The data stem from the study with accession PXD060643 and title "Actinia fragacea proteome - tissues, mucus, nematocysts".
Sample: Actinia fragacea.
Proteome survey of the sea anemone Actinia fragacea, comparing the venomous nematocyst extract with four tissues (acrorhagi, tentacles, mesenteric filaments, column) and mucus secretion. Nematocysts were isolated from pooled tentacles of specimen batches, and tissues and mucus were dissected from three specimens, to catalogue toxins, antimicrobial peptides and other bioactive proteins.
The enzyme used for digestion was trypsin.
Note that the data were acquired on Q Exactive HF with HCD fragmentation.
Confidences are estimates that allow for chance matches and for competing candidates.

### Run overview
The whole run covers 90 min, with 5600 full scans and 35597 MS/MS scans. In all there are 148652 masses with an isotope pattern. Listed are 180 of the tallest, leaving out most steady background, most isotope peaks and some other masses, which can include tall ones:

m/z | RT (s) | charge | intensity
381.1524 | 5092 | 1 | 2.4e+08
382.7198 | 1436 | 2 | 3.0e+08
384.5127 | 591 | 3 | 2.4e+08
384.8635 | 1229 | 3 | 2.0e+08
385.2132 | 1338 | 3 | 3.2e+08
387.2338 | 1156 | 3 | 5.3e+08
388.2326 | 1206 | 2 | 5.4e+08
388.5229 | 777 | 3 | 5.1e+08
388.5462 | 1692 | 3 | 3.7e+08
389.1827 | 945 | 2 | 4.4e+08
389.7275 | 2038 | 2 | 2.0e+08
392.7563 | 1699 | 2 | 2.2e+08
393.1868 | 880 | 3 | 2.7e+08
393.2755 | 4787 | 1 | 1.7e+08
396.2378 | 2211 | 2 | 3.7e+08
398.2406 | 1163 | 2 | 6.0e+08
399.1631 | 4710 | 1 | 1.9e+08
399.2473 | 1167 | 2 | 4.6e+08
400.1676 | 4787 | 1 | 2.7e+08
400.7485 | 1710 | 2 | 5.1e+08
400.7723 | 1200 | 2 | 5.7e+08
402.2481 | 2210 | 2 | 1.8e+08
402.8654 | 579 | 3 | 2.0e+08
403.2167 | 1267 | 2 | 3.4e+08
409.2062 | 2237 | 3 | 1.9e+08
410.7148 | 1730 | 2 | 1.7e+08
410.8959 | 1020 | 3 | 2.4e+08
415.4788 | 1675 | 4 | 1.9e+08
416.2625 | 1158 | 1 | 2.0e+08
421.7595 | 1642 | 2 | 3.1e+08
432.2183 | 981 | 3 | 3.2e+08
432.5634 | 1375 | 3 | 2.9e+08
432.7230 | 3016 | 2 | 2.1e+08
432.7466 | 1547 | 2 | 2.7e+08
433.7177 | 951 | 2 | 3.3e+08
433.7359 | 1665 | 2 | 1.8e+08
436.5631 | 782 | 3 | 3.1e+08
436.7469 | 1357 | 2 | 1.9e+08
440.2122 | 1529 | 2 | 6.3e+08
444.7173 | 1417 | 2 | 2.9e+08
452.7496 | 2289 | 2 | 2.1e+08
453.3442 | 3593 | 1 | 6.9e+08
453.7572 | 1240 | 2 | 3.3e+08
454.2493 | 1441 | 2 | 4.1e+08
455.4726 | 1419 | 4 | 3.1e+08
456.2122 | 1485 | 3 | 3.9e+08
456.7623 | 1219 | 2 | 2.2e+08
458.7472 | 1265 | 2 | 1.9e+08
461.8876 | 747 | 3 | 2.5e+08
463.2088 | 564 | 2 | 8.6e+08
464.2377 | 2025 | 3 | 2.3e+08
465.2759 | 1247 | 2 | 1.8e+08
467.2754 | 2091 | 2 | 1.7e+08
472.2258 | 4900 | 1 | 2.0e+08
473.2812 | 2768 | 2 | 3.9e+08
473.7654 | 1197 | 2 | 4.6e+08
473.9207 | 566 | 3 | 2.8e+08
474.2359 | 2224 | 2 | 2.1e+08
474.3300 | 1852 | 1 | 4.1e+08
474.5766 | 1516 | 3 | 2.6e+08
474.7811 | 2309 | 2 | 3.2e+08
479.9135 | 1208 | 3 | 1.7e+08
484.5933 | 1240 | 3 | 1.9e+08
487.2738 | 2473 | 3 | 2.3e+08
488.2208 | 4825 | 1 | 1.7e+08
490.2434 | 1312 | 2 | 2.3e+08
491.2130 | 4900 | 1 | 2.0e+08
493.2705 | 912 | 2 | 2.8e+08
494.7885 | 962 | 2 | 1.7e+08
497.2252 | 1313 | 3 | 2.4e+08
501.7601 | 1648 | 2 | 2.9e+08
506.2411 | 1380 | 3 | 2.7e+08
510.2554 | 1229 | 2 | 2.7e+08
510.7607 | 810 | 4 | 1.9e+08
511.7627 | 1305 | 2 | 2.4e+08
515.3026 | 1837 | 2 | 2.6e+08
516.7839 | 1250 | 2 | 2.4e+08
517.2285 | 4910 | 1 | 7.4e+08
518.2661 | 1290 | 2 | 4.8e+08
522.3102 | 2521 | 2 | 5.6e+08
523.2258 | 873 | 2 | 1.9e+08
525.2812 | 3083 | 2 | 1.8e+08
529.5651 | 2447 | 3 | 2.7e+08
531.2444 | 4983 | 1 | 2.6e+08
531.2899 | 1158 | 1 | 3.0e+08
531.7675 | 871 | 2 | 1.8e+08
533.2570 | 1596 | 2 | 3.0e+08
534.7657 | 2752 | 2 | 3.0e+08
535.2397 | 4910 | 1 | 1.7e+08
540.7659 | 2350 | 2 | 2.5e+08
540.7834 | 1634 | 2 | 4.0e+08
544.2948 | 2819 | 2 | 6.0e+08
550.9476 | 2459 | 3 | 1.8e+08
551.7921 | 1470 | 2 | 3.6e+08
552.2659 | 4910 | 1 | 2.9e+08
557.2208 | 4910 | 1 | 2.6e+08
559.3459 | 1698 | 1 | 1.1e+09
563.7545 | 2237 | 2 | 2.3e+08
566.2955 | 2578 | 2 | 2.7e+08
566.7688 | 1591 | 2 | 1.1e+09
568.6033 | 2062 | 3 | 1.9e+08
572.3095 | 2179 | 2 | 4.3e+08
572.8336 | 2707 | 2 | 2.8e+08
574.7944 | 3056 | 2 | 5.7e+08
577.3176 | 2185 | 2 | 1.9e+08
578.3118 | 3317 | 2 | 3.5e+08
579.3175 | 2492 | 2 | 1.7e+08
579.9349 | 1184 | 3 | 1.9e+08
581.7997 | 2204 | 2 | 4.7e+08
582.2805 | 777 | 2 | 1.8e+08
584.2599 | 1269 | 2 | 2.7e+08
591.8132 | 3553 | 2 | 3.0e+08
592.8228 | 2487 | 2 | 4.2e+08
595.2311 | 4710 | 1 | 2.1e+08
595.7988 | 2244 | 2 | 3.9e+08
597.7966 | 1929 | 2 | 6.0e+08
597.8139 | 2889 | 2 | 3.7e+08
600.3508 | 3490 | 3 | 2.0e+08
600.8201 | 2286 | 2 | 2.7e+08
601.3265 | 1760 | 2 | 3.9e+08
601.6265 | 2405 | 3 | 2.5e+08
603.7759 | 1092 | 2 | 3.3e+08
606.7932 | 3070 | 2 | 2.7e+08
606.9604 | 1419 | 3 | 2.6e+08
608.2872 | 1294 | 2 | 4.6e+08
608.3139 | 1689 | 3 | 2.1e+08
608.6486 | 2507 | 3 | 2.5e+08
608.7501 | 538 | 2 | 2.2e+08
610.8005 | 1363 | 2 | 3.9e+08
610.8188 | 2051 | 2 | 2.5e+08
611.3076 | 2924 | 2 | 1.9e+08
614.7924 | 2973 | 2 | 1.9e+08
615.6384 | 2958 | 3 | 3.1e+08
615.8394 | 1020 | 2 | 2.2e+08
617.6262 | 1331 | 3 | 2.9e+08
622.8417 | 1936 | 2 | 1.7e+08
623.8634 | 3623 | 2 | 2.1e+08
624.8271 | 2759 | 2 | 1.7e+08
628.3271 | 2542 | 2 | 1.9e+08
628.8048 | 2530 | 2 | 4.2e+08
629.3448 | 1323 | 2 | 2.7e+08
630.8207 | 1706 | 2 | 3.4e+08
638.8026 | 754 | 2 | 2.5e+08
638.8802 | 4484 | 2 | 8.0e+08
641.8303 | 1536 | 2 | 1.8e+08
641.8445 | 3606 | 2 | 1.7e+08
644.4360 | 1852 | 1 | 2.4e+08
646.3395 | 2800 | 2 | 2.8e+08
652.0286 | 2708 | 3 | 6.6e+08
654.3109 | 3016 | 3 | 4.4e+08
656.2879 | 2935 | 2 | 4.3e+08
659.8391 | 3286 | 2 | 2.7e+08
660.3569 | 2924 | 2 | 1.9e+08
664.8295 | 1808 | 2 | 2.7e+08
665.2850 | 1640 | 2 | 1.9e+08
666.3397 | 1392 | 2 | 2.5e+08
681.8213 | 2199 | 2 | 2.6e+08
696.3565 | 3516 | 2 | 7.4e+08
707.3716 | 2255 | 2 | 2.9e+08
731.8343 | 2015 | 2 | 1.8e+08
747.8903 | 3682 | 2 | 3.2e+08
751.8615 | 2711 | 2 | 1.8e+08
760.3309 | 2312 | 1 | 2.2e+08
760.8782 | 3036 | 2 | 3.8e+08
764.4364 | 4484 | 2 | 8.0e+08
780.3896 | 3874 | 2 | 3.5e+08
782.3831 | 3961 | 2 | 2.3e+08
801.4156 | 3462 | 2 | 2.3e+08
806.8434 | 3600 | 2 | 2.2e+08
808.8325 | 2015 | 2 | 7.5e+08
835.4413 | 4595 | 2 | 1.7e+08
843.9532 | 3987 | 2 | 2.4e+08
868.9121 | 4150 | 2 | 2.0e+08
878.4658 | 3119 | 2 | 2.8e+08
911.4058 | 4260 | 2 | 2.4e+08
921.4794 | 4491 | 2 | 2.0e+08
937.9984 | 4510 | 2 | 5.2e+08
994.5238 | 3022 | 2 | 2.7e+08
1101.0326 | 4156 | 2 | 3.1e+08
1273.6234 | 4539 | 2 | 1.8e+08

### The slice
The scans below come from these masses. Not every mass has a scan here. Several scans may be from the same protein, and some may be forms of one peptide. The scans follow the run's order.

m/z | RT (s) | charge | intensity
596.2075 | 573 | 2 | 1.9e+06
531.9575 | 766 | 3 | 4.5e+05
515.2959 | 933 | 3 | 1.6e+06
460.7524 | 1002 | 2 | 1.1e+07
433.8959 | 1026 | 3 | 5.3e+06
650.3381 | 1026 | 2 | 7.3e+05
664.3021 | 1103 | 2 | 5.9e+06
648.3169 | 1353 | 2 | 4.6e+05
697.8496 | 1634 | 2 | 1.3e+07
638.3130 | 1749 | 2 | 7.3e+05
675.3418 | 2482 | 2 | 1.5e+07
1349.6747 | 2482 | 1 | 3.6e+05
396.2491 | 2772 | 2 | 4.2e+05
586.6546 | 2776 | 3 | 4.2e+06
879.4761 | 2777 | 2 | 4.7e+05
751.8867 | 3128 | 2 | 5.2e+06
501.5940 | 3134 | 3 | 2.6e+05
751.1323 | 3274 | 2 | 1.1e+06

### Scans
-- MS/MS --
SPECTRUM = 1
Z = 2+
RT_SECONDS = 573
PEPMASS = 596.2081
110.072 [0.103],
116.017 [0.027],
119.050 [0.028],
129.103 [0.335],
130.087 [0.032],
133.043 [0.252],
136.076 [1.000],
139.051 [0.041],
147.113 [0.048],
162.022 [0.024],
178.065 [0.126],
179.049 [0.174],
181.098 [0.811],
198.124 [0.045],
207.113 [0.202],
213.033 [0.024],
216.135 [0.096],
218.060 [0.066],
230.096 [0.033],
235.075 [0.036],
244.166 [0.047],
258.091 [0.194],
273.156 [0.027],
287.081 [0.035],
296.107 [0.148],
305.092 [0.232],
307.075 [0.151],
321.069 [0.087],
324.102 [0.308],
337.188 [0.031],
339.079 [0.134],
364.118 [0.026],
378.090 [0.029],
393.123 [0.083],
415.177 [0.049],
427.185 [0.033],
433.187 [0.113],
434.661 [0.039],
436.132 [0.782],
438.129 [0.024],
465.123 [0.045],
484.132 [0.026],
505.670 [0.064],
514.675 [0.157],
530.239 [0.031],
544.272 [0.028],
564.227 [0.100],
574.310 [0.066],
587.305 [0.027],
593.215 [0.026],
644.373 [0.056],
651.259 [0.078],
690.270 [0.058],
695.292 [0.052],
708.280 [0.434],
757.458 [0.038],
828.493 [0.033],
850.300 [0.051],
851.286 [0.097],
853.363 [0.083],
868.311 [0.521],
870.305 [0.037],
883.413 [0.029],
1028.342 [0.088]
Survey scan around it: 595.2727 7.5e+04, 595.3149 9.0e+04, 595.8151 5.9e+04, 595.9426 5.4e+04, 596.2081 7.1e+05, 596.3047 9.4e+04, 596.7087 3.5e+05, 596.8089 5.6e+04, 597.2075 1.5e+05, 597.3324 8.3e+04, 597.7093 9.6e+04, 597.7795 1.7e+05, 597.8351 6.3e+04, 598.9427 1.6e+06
Ranked matches: unidentified

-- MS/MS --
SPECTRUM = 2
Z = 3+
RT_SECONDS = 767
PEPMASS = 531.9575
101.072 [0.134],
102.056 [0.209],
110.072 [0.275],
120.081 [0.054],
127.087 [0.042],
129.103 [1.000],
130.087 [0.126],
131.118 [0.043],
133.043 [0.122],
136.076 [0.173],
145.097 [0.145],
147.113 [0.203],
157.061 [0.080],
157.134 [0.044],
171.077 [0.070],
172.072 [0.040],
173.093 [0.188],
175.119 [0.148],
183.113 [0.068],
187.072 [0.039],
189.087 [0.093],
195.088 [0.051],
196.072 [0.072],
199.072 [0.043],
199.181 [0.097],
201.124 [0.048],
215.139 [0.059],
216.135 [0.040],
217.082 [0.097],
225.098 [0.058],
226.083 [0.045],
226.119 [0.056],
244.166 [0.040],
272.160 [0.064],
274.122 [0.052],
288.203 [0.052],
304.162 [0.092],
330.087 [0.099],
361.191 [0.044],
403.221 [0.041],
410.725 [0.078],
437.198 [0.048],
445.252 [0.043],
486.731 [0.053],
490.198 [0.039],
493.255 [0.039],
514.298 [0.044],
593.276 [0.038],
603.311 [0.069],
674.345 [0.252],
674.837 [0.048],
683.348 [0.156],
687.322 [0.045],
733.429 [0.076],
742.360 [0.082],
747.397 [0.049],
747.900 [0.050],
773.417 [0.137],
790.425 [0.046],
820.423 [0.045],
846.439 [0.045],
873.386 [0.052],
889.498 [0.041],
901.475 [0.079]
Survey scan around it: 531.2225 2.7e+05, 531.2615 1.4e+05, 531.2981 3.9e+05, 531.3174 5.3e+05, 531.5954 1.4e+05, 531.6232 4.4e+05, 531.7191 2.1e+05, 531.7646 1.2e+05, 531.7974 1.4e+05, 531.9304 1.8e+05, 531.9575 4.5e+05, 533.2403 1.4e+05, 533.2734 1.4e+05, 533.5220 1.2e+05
Ranked matches:
1. VKGNVGHQVAAVEER via the M+1 peak [almost certain, 99%]
Explained peaks:
y1	175.119
y2	304.162
y5	603.311
y6	674.345
y7	773.417
y8	901.475
y13++	683.348
y14++	747.397
b8++	410.725
y13-NH3++	674.837
imm. Q	101.072
imm. E	102.056
imm. H	110.072
y14++ M+1	747.900

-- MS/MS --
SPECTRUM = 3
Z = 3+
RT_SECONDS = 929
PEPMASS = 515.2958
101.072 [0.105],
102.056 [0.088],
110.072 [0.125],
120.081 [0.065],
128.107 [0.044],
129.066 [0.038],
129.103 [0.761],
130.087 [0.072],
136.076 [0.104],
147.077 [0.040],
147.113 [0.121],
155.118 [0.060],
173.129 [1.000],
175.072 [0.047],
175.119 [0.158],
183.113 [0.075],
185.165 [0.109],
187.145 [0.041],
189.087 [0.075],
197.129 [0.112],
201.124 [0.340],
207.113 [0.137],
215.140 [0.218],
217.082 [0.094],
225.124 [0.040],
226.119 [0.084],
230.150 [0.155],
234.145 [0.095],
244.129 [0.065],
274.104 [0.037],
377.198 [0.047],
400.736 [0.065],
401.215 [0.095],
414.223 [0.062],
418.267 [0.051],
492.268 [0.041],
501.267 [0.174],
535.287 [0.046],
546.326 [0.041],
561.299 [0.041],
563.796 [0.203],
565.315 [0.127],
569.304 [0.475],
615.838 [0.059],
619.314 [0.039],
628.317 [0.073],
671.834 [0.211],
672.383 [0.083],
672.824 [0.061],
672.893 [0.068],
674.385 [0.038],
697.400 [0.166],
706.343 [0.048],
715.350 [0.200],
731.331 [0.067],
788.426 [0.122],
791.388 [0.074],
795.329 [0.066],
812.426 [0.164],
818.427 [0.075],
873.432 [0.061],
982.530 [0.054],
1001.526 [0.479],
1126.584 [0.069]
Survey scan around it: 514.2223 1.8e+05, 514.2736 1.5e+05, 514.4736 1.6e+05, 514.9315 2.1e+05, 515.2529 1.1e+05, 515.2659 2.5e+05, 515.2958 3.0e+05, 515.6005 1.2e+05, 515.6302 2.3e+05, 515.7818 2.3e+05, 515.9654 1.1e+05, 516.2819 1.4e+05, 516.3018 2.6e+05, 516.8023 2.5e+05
Ranked matches:
1. TVITKPLTEEERK [almost certain, 99%]
Explained peaks:
y1	147.113
y4	561.299
y6	791.388
y8	1001.526
y8++	501.267
y9++	565.315
y10++	615.838
y11++	672.383
b2	201.124
y1-H2O	129.103
y1-NH3	130.087
b2-H2O	183.113
a2	173.129
imm. E	102.056

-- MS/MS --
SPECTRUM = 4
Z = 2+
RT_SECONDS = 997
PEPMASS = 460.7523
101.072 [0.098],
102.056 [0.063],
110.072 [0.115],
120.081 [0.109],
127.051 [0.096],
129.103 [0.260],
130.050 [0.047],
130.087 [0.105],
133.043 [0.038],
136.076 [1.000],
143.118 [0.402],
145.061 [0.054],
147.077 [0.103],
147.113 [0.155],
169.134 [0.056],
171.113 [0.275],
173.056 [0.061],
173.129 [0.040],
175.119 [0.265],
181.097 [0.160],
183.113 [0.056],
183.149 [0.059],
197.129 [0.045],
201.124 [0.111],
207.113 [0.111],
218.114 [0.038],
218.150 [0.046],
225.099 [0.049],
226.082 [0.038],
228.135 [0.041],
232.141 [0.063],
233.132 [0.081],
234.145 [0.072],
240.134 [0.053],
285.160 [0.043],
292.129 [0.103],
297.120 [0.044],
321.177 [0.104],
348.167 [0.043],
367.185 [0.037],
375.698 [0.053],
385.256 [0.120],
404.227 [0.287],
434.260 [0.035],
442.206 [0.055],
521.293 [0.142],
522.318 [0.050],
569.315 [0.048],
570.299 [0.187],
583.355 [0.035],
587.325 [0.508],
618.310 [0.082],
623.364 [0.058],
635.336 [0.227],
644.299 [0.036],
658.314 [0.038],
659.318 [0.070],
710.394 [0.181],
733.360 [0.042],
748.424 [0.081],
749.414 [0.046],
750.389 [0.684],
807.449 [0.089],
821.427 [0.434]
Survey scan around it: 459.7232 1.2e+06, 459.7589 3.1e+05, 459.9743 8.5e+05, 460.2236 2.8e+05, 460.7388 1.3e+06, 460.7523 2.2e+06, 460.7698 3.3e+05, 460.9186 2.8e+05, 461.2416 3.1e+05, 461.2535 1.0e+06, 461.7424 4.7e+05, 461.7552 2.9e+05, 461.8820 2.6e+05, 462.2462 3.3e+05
Ranked matches:
1. VAYQGNIR [more likely than not, 65%]
2. VAYQGNLR [less likely, 30%]
Explained peaks (top candidate):
y1	175.119
y5	587.325
y6	750.389
y6++	375.698
y7	821.427
b2	171.113
y5-NH3	570.299
y6-NH3	733.360
y6-NH3++	367.185
a2	143.118
NI internal	228.135
YQ internal	292.129
imm. Q	101.072
imm. Y	136.076
Likely also present: GDLNSLSSK, 2+, precursor 460.74. Ions: y1 147.113, b2 173.056, y2 234.145, y3 321.177, y4 434.260, y5 521.293, y6 635.336, y7 748.424

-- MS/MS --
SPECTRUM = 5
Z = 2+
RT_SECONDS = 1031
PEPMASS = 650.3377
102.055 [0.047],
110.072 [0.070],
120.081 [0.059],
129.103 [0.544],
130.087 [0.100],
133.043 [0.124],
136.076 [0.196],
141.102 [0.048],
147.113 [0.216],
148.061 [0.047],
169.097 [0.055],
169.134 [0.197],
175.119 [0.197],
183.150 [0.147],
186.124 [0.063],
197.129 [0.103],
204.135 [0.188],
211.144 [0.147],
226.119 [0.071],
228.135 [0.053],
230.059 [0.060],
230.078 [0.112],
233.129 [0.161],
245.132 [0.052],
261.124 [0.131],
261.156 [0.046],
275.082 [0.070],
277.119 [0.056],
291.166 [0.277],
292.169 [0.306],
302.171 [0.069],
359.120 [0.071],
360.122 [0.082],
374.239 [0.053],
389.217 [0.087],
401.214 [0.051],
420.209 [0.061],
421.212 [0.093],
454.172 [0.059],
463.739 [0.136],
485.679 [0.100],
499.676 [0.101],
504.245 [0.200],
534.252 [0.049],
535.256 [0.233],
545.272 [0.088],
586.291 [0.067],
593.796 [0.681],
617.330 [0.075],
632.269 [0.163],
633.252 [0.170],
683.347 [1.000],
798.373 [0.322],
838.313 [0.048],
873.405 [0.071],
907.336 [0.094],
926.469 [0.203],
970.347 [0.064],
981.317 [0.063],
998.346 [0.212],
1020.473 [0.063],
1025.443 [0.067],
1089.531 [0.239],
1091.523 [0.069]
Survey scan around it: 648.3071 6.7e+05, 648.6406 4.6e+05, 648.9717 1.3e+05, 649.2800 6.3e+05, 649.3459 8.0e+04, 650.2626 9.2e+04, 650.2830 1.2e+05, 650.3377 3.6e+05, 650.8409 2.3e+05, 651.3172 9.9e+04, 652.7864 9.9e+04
Ranked matches:
1. IPYKDPANPER [almost certain, 99%]
Explained peaks:
y1	175.119
y3	401.214
y5	586.291
y6	683.347
y7	798.373
y8	926.469
y8++	463.739
y9	1089.531
y9++	545.272
y10++	593.796
b2	211.144
b5	617.330
a2	183.150
PYK internal	389.217
PYKD internal	504.245
imm. E	102.055
imm. Y	136.076

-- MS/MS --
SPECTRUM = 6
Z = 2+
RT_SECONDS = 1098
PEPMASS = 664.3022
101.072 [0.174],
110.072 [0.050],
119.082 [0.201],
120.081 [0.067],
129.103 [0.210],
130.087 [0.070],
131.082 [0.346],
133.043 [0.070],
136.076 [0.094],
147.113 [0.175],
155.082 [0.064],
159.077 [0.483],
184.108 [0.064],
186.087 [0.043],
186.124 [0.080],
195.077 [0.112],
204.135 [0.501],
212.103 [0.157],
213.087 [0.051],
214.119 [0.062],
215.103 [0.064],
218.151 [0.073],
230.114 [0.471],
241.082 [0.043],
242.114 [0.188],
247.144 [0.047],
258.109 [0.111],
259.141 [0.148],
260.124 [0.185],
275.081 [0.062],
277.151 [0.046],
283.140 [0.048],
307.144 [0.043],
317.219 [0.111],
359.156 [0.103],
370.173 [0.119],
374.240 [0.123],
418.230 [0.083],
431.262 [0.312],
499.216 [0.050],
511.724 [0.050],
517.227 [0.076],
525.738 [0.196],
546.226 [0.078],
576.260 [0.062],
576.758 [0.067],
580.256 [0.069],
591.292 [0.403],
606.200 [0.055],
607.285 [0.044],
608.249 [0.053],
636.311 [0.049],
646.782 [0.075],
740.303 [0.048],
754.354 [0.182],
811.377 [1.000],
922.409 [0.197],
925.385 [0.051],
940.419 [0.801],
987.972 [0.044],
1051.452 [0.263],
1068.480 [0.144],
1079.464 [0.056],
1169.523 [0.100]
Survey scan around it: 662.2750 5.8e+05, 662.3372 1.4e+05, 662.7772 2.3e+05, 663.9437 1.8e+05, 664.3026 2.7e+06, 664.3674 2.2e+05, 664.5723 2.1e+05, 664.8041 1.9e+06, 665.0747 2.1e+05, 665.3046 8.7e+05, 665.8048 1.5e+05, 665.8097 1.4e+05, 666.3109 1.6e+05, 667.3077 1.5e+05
Ranked matches:
1. SATQEGYC[Carbamidomethyl]GGIGK [almost certain, 99%]
Explained peaks:
y1	147.113
y2	204.135
y3	317.219
y4	374.240
y5	431.262
y6	591.292
y7	754.354
y8	811.377
y9	940.419
y10	1068.480
y11	1169.523
b2	159.077
b3	260.124
b5	517.227
y1-H2O	129.103
y1-NH3	130.087
y2-H2O	186.124
y9-H2O	922.409
y10-NH3	1051.452
y10-H2O++	525.738
y11-H2O++	576.260
y11-NH3++	576.758
b3-H2O	242.114
b4-H2O	370.173
b5-H2O	499.216
a2	131.082
TQ-H2O internal	212.103
TQ internal	230.114
QE internal	258.109
C[Carbamidomethyl]GG internal	275.081
TQE internal	359.156
imm. Q	101.072
imm. C(cam)	133.043
imm. Y	136.076

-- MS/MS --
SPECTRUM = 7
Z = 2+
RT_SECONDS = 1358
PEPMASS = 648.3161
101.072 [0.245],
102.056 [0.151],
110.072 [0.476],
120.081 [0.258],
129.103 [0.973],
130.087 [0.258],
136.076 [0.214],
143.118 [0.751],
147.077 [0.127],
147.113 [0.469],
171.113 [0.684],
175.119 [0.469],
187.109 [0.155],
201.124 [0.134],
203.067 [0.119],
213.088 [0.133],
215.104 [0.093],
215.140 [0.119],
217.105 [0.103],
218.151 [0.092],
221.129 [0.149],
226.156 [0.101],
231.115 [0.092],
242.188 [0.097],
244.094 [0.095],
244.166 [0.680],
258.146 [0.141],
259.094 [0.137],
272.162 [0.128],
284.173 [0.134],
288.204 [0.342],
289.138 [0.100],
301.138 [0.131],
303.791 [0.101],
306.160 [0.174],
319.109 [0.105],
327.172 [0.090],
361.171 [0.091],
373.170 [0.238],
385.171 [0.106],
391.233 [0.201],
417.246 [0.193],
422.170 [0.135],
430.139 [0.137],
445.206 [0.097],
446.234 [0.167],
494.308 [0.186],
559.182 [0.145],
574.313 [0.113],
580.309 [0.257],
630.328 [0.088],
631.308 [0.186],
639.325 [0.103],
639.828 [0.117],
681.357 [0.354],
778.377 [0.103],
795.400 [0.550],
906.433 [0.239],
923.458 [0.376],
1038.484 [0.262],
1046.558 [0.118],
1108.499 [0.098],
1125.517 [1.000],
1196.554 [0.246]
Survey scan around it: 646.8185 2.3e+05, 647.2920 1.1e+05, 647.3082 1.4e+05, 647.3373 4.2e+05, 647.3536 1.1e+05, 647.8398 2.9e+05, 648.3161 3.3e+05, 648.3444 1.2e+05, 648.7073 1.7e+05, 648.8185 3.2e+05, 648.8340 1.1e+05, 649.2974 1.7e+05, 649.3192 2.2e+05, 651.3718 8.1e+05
Ranked matches:
1. VASDQNTYELR [almost certain, 99%]
Explained peaks:
y1	175.119
y2	288.204
y3	417.246
y4	580.309
y5	681.357
y6	795.400
y7	923.458
y8	1038.484
y9	1125.517
y10	1196.554
b2	171.113
b3	258.146
b4	373.170
y6-NH3	778.377
y7-NH3	906.433
y9-NH3	1108.499
a2	143.118
SD internal	203.067
DQ internal	244.094
imm. Q	101.072
imm. E	102.056
imm. Y	136.076

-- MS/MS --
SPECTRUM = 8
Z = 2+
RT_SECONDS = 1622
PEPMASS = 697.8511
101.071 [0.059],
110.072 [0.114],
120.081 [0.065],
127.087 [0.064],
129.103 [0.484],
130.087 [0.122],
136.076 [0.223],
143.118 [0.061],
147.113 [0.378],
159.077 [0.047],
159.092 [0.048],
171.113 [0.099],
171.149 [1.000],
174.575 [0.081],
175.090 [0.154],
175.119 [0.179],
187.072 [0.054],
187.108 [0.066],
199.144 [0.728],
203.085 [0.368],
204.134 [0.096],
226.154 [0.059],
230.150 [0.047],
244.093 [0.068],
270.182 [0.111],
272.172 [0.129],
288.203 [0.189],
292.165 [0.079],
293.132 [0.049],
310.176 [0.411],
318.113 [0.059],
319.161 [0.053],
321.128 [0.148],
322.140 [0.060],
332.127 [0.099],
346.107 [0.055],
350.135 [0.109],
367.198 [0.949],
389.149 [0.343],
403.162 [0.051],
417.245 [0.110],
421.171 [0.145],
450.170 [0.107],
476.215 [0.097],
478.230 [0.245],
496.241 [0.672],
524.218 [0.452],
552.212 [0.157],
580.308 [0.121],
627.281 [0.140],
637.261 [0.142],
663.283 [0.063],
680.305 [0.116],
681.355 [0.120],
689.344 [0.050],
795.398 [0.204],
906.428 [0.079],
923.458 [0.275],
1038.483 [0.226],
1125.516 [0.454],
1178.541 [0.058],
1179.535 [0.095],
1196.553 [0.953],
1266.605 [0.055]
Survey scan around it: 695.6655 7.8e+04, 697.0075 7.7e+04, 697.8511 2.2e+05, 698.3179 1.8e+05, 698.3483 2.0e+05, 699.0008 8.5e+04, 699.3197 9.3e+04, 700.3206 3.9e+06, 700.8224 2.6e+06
Relative to scan 7, this peptide measures about 99.07 Da heavier. Recurring here: that scan's y3, y4, y5, y6, y7, y8, y9 and y10. Shifted by that mass: that scan's b2 to 270.182 (b3 here).
Ranked matches:
1. VVASDQNTYELR [almost certain, 99%]
Explained peaks:
y1	175.119
y2	288.203
y3	417.245
y4	580.308
y5	681.355
y6	795.398
y7	923.458
y8	1038.483
y9	1125.516
y10	1196.553
b2	199.144
b3	270.182
y7-NH3	906.428
y10-H2O	1178.541
y10-NH3	1179.535
a2	171.149
VA-CO internal	143.118
AS internal	159.077
VA internal	171.113
DQ internal	244.093
imm. Q	101.071
imm. Y	136.076

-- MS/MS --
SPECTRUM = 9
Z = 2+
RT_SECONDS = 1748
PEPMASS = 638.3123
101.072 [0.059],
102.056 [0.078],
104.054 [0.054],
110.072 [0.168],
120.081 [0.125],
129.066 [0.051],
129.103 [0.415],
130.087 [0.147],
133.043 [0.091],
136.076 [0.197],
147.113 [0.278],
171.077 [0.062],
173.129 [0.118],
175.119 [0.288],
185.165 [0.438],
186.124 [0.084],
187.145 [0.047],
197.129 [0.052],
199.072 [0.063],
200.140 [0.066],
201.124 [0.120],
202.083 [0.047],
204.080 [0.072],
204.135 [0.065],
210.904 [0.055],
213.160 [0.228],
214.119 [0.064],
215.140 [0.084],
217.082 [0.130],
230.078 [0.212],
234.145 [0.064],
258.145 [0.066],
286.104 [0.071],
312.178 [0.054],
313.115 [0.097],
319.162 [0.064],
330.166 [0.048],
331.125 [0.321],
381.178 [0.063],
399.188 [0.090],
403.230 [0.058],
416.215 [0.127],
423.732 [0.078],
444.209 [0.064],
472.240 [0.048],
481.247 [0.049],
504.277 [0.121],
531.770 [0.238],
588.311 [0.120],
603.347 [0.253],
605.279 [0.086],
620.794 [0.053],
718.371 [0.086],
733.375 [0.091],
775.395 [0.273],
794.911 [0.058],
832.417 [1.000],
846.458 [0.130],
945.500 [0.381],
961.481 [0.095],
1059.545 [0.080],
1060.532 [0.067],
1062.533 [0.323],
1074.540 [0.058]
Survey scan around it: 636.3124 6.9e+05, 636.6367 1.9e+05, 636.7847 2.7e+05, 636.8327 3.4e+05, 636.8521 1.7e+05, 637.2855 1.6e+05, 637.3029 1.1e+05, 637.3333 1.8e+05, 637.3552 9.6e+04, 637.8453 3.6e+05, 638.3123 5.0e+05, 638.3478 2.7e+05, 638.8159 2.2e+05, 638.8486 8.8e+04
Ranked matches:
1. TN[Deamidated]NLGGDVTVER [almost certain, 98%]
Explained peaks:
y1	175.119
y3	403.230
y4	504.277
y5	603.347
y6	718.371
y7	775.395
y8	832.417
y9	945.500
y10	1059.545
b2	217.082
b3	331.125
b4	444.209
b2-H2O	199.072
b3-H2O	313.115
a4	416.215
GGD internal	230.078
TVE internal	330.166
imm. E	102.056

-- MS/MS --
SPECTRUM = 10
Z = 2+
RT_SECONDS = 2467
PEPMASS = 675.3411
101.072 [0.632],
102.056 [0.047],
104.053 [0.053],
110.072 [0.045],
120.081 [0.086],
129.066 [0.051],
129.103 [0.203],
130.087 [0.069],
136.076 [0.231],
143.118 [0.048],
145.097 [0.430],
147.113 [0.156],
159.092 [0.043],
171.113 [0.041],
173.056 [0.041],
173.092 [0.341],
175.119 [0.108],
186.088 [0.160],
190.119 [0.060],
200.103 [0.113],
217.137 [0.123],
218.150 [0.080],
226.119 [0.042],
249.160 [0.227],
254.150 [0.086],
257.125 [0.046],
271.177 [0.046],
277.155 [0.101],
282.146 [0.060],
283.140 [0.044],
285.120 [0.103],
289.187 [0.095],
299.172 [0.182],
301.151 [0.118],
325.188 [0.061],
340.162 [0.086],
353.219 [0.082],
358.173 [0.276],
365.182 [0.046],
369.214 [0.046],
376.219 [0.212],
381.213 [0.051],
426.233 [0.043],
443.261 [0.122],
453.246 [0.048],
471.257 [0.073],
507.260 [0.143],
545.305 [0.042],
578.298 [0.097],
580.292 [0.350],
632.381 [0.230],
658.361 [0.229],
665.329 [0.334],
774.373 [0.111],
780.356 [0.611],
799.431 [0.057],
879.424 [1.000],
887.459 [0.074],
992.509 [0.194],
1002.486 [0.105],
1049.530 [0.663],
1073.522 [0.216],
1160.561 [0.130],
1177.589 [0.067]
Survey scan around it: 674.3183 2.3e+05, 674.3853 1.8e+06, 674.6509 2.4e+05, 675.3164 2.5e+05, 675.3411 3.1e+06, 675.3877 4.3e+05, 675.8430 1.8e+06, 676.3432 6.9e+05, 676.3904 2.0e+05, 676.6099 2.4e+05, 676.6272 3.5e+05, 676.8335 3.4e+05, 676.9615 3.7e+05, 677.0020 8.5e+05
Ranked matches:
1. LYADINDEIQR [highly likely, 90%]
Explained peaks:
y1	175.119
y4	545.305
y6	774.373
y7	887.459
y8	1002.486
y9	1073.522
b2	277.155
a2	249.160
imm. Q	101.072
imm. E	102.056
imm. Y	136.076

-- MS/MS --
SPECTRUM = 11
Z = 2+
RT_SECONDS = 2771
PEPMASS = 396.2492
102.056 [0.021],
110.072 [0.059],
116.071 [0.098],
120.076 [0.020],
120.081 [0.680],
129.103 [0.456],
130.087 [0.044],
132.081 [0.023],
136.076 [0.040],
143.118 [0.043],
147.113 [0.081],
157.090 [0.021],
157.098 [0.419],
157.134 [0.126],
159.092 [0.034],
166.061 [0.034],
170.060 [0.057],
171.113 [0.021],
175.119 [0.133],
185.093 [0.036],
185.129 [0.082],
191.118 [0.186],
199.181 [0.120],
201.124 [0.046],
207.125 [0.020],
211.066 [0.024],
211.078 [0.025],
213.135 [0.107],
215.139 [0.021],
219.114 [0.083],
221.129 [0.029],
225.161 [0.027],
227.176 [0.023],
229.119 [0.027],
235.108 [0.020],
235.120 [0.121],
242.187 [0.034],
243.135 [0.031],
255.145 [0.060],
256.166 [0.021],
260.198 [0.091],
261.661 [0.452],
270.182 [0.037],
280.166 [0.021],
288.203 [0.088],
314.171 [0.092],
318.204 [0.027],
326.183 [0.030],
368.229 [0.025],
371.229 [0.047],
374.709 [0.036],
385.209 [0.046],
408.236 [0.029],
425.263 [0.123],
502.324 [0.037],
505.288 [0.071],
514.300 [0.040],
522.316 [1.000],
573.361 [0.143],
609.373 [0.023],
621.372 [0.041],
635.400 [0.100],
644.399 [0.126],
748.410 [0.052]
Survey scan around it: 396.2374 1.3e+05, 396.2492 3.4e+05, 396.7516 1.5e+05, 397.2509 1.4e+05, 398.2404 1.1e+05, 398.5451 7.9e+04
Ranked matches: no peptide assigned

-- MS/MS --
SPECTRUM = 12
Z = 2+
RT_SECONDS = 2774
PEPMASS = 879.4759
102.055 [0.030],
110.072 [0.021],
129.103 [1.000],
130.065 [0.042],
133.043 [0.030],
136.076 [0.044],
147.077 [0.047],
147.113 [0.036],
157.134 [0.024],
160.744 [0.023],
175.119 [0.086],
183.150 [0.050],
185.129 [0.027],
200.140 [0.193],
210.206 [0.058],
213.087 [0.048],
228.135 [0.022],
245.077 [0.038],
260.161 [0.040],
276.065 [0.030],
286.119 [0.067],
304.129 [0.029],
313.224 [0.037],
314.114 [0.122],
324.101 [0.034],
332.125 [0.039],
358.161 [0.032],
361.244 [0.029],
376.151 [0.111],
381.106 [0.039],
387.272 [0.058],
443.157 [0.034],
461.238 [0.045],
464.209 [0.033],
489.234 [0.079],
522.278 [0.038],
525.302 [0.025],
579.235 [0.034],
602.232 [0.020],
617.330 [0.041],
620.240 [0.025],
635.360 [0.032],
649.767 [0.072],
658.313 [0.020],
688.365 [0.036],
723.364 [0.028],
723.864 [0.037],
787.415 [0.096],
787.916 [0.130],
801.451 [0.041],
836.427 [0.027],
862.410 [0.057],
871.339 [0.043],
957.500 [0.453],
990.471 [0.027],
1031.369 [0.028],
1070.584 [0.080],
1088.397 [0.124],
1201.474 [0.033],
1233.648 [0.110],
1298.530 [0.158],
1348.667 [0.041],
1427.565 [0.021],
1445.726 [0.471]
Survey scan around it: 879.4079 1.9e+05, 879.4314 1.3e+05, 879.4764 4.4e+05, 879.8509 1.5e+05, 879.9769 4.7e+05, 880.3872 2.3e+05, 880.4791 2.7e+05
Ranked matches:
1. LAKPDYLPTEQDVLR [almost certain, 99%]
Explained peaks:
y1	175.119
y3	387.272
y8	957.500
y9	1070.584
y10	1233.648
y10++	617.330
y11	1348.667
y12	1445.726
y12++	723.364
y13++	787.415
b2	185.129
b3	313.224
b5	525.302
b6	688.365
b7	801.451
a2	157.134
PDY internal	376.151
PDYL internal	489.234
imm. E	102.055
imm. Y	136.076
y12++ M+1	723.864
y13++ M+1	787.916

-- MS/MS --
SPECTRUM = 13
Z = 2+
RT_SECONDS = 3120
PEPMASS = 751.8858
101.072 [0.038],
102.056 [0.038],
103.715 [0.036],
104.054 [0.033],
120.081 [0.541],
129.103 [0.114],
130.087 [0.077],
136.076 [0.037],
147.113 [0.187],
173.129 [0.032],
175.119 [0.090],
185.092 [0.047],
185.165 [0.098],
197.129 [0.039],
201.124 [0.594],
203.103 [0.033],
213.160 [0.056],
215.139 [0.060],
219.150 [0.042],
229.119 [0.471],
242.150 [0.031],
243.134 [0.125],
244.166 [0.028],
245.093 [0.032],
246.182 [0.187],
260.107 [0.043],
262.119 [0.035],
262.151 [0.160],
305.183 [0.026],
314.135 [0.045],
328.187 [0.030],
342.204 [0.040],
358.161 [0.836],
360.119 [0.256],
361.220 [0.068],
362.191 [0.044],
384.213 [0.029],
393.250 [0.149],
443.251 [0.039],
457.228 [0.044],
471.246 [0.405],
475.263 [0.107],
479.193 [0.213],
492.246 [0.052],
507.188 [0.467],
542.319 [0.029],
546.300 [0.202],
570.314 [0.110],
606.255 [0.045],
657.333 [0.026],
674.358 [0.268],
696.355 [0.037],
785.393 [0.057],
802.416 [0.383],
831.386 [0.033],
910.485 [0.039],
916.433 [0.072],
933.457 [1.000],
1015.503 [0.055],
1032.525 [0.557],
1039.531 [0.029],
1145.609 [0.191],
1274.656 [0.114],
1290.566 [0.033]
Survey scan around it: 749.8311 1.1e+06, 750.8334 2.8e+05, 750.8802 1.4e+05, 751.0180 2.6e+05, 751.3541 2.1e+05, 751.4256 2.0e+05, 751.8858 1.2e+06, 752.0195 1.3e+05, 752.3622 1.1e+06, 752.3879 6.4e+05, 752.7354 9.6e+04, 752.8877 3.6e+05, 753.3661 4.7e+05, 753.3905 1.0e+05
Ranked matches:
1. DIELVMQQANVSR [almost certain, 99%]
Explained peaks:
y1	175.119
y2	262.151
y3	361.220
y4	475.263
y5	546.300
y6	674.358
y7	802.416
y8	933.457
y9	1032.525
y10	1145.609
y11	1274.656
b2	229.119
b3	358.161
b4	471.246
b5	570.314
y6-NH3	657.333
y7-NH3	785.393
y8-NH3	916.433
y9-NH3	1015.503
a2	201.124
a4	443.251
a5	542.319
LV-CO internal	185.165
LV internal	213.160
IE-CO internal	215.139
IE internal	243.134
MQ internal	260.107
ELV internal	342.204
imm. Q	101.072
imm. E	102.056
imm. M	104.054
Likely also present: TTEMETIYDLGTK, 2+, precursor 751.36. Ions: y1 147.113, b2 203.103, y3 305.183, y6 696.355, y8 910.485, y9 1039.531

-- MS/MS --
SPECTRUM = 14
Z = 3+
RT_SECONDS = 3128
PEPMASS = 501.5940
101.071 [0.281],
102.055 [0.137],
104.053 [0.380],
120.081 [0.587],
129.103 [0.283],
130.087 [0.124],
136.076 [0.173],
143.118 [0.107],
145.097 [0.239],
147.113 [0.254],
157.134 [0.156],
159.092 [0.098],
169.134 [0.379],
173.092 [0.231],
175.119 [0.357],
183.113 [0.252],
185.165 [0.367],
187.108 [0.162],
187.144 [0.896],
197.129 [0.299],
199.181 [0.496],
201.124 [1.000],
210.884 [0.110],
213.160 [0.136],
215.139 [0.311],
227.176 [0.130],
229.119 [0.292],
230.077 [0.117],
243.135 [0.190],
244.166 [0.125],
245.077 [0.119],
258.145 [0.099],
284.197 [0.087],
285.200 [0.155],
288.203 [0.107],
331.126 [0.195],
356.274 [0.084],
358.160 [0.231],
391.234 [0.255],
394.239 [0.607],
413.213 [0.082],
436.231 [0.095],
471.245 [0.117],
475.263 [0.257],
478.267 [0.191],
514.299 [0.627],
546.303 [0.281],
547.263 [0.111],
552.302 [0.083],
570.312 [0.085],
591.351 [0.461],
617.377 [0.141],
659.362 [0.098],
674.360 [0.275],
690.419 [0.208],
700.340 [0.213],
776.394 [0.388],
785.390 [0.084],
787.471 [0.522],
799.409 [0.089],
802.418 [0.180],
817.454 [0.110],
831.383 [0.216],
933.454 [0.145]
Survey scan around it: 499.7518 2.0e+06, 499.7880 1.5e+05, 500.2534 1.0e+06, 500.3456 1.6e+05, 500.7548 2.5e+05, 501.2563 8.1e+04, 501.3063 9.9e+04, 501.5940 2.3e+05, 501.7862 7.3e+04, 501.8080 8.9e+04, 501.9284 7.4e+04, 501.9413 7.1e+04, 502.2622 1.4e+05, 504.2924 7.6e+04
The same neutral mass as scan 13, in a different charge state and at about the same time. The peaks in common include that scan's b4, b5, y1, y4, y5, y6, y7 and y8.
Ranked matches:
1. DIELVMQQANVSR [almost certain, 99%]
Explained peaks:
y1	175.119
y4	475.263
y5	546.303
y6	674.360
y7	802.418
y8	933.454
b2	229.119
b3	358.160
b4	471.245
b5	570.312
y7-NH3	785.390
b5-H2O	552.302
a2	201.124
QANV internal	413.213
imm. Q	101.071
imm. E	102.055
imm. M	104.053

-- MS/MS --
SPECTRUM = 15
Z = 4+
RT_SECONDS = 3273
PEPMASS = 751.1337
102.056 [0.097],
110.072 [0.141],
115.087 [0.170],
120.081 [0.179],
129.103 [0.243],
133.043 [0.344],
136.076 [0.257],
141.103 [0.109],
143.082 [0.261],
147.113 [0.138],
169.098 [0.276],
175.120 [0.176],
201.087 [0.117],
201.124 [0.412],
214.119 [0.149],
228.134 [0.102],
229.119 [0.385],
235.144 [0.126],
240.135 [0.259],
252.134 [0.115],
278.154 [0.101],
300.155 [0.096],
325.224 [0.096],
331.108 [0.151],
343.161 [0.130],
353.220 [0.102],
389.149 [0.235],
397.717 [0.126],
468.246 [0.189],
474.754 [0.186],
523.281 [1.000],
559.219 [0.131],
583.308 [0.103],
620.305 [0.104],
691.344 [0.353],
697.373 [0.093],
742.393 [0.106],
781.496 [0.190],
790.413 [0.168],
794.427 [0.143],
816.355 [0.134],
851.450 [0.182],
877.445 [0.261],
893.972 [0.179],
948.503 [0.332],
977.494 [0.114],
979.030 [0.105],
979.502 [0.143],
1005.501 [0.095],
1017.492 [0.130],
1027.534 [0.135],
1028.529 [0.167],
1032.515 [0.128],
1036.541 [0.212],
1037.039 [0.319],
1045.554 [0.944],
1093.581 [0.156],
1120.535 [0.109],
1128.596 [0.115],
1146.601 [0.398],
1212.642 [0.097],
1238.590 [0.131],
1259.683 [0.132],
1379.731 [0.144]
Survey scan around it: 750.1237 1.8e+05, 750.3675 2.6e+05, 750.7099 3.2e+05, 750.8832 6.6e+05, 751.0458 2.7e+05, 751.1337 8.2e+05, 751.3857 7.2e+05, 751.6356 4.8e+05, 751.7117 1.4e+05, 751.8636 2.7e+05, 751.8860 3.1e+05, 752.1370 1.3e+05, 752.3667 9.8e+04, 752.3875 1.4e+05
Ranked matches:
1. VEC[Carbamidomethyl]STPAPIDAVVYQHLTPAGPSANIHR via the M+1 peak [more likely than not, 80%]
2. VEC[Carbamidomethyl]STPAPIDAVVYQHLTAPGPSANIHR via the M+1 peak [less likely, 5%]
Explained peaks (top candidate):
y1	175.120
y6	697.373
y7	794.427
y7++	397.717
y8	851.450
y21++	1128.596
y23++	1212.642
b2	229.119
b3	389.149
b5-H2O	559.219
a2	201.124
imm. E	102.056
imm. H	110.072
imm. C(cam)	133.043
imm. Y	136.076

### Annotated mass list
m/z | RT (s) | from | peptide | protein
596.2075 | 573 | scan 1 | unlabelled | -
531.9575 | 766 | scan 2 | VKGNVGHQVAAVEER via the M+1 peak | Transport and Golgi organization protein 1 homolog isoform X1 (A0A6P8I807)
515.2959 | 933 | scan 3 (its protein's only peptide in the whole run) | TVITKPLTEEERK | SAP domain-containing ribonucleoprotein-like (A0A6P8IY28) (rests on one peptide)
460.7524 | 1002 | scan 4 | VAYQGNIR (I or L uncertain) | Collagen triple helix repeat-containing protein 1-like isoform X1 (A0A6P8I4T5)
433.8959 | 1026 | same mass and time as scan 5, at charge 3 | IPYKDPANPER | Guanine nucleotide-binding protein subunit alpha (A0A6P8H5S7)
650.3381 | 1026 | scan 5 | IPYKDPANPER | Guanine nucleotide-binding protein subunit alpha (A0A6P8H5S7)
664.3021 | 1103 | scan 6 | SATQEGYC[Carbamidomethyl]GGIGK | Collagen triple helix repeat-containing protein 1-like isoform X1 (A0A6P8I4T5)
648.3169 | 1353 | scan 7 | VASDQNTYELR | Large ribosomal subunit protein eL22 (A0A6P8IIW2)
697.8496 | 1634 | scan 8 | VVASDQNTYELR | Large ribosomal subunit protein eL22 (A0A6P8IIW2)
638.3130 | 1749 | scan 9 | TN[Deamidated]NLGGDVTVER | Large ribosomal subunit protein eL22 (A0A6P8IIW2)
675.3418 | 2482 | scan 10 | LYADINDEIQR | Transport and Golgi organization protein 1 homolog isoform X1 (A0A6P8I807)
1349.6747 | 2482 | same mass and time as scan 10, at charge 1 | LYADINDEIQR | Transport and Golgi organization protein 1 homolog isoform X1 (A0A6P8I807)
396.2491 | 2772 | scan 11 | unlabelled | -
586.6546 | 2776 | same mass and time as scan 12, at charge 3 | LAKPDYLPTEQDVLR | Guanine nucleotide-binding protein subunit alpha (A0A6P8H5S7)
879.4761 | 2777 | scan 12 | LAKPDYLPTEQDVLR | Guanine nucleotide-binding protein subunit alpha (A0A6P8H5S7)
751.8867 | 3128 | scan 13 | DIELVMQQANVSR | Nascent polypeptide-associated complex subunit alpha-like (A0A6P8ICY4)
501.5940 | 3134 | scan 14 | DIELVMQQANVSR | Nascent polypeptide-associated complex subunit alpha-like (A0A6P8ICY4)
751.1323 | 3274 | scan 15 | VEC[Carbamidomethyl]STPAPIDAVVYQHLTPAGPSANIHR via the M+1 peak (uncertain) | Collagen triple helix repeat-containing protein 1-like isoform X1 (A0A6P8I4T5), if the peptide is right

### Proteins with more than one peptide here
- Scans 2 and 10: 2 peptides of Transport and Golgi organization protein 1 homolog isoform X1 (LOC116299628, A0A6P8I807, Actinia tenebrosa). These scans cover residues 2069-2094 of its 2442 residues.
- Scans 4 and 6: 2 peptides of Collagen triple helix repeat-containing protein 1-like isoform X1 (LOC116299075, A0A6P8I4T5, Actinia tenebrosa). These scans cover residues 79-86 and 132-144 of its 184 residues. Scan 15 may belong here too.
- Scans 5 and 12: 2 peptides of Guanine nucleotide-binding protein subunit alpha (LOC116288167, A0A6P8H5S7, Actinia tenebrosa). These scans cover residues 94-104 and 162-176 of its 354 residues.
- Scans 7, 8 and 9: 3 peptides of Large ribosomal subunit protein eL22 (LOC116301760, A0A6P8IIW2, Actinia tenebrosa). These scans cover residues 50-61 and 98-109 of its 126 residues.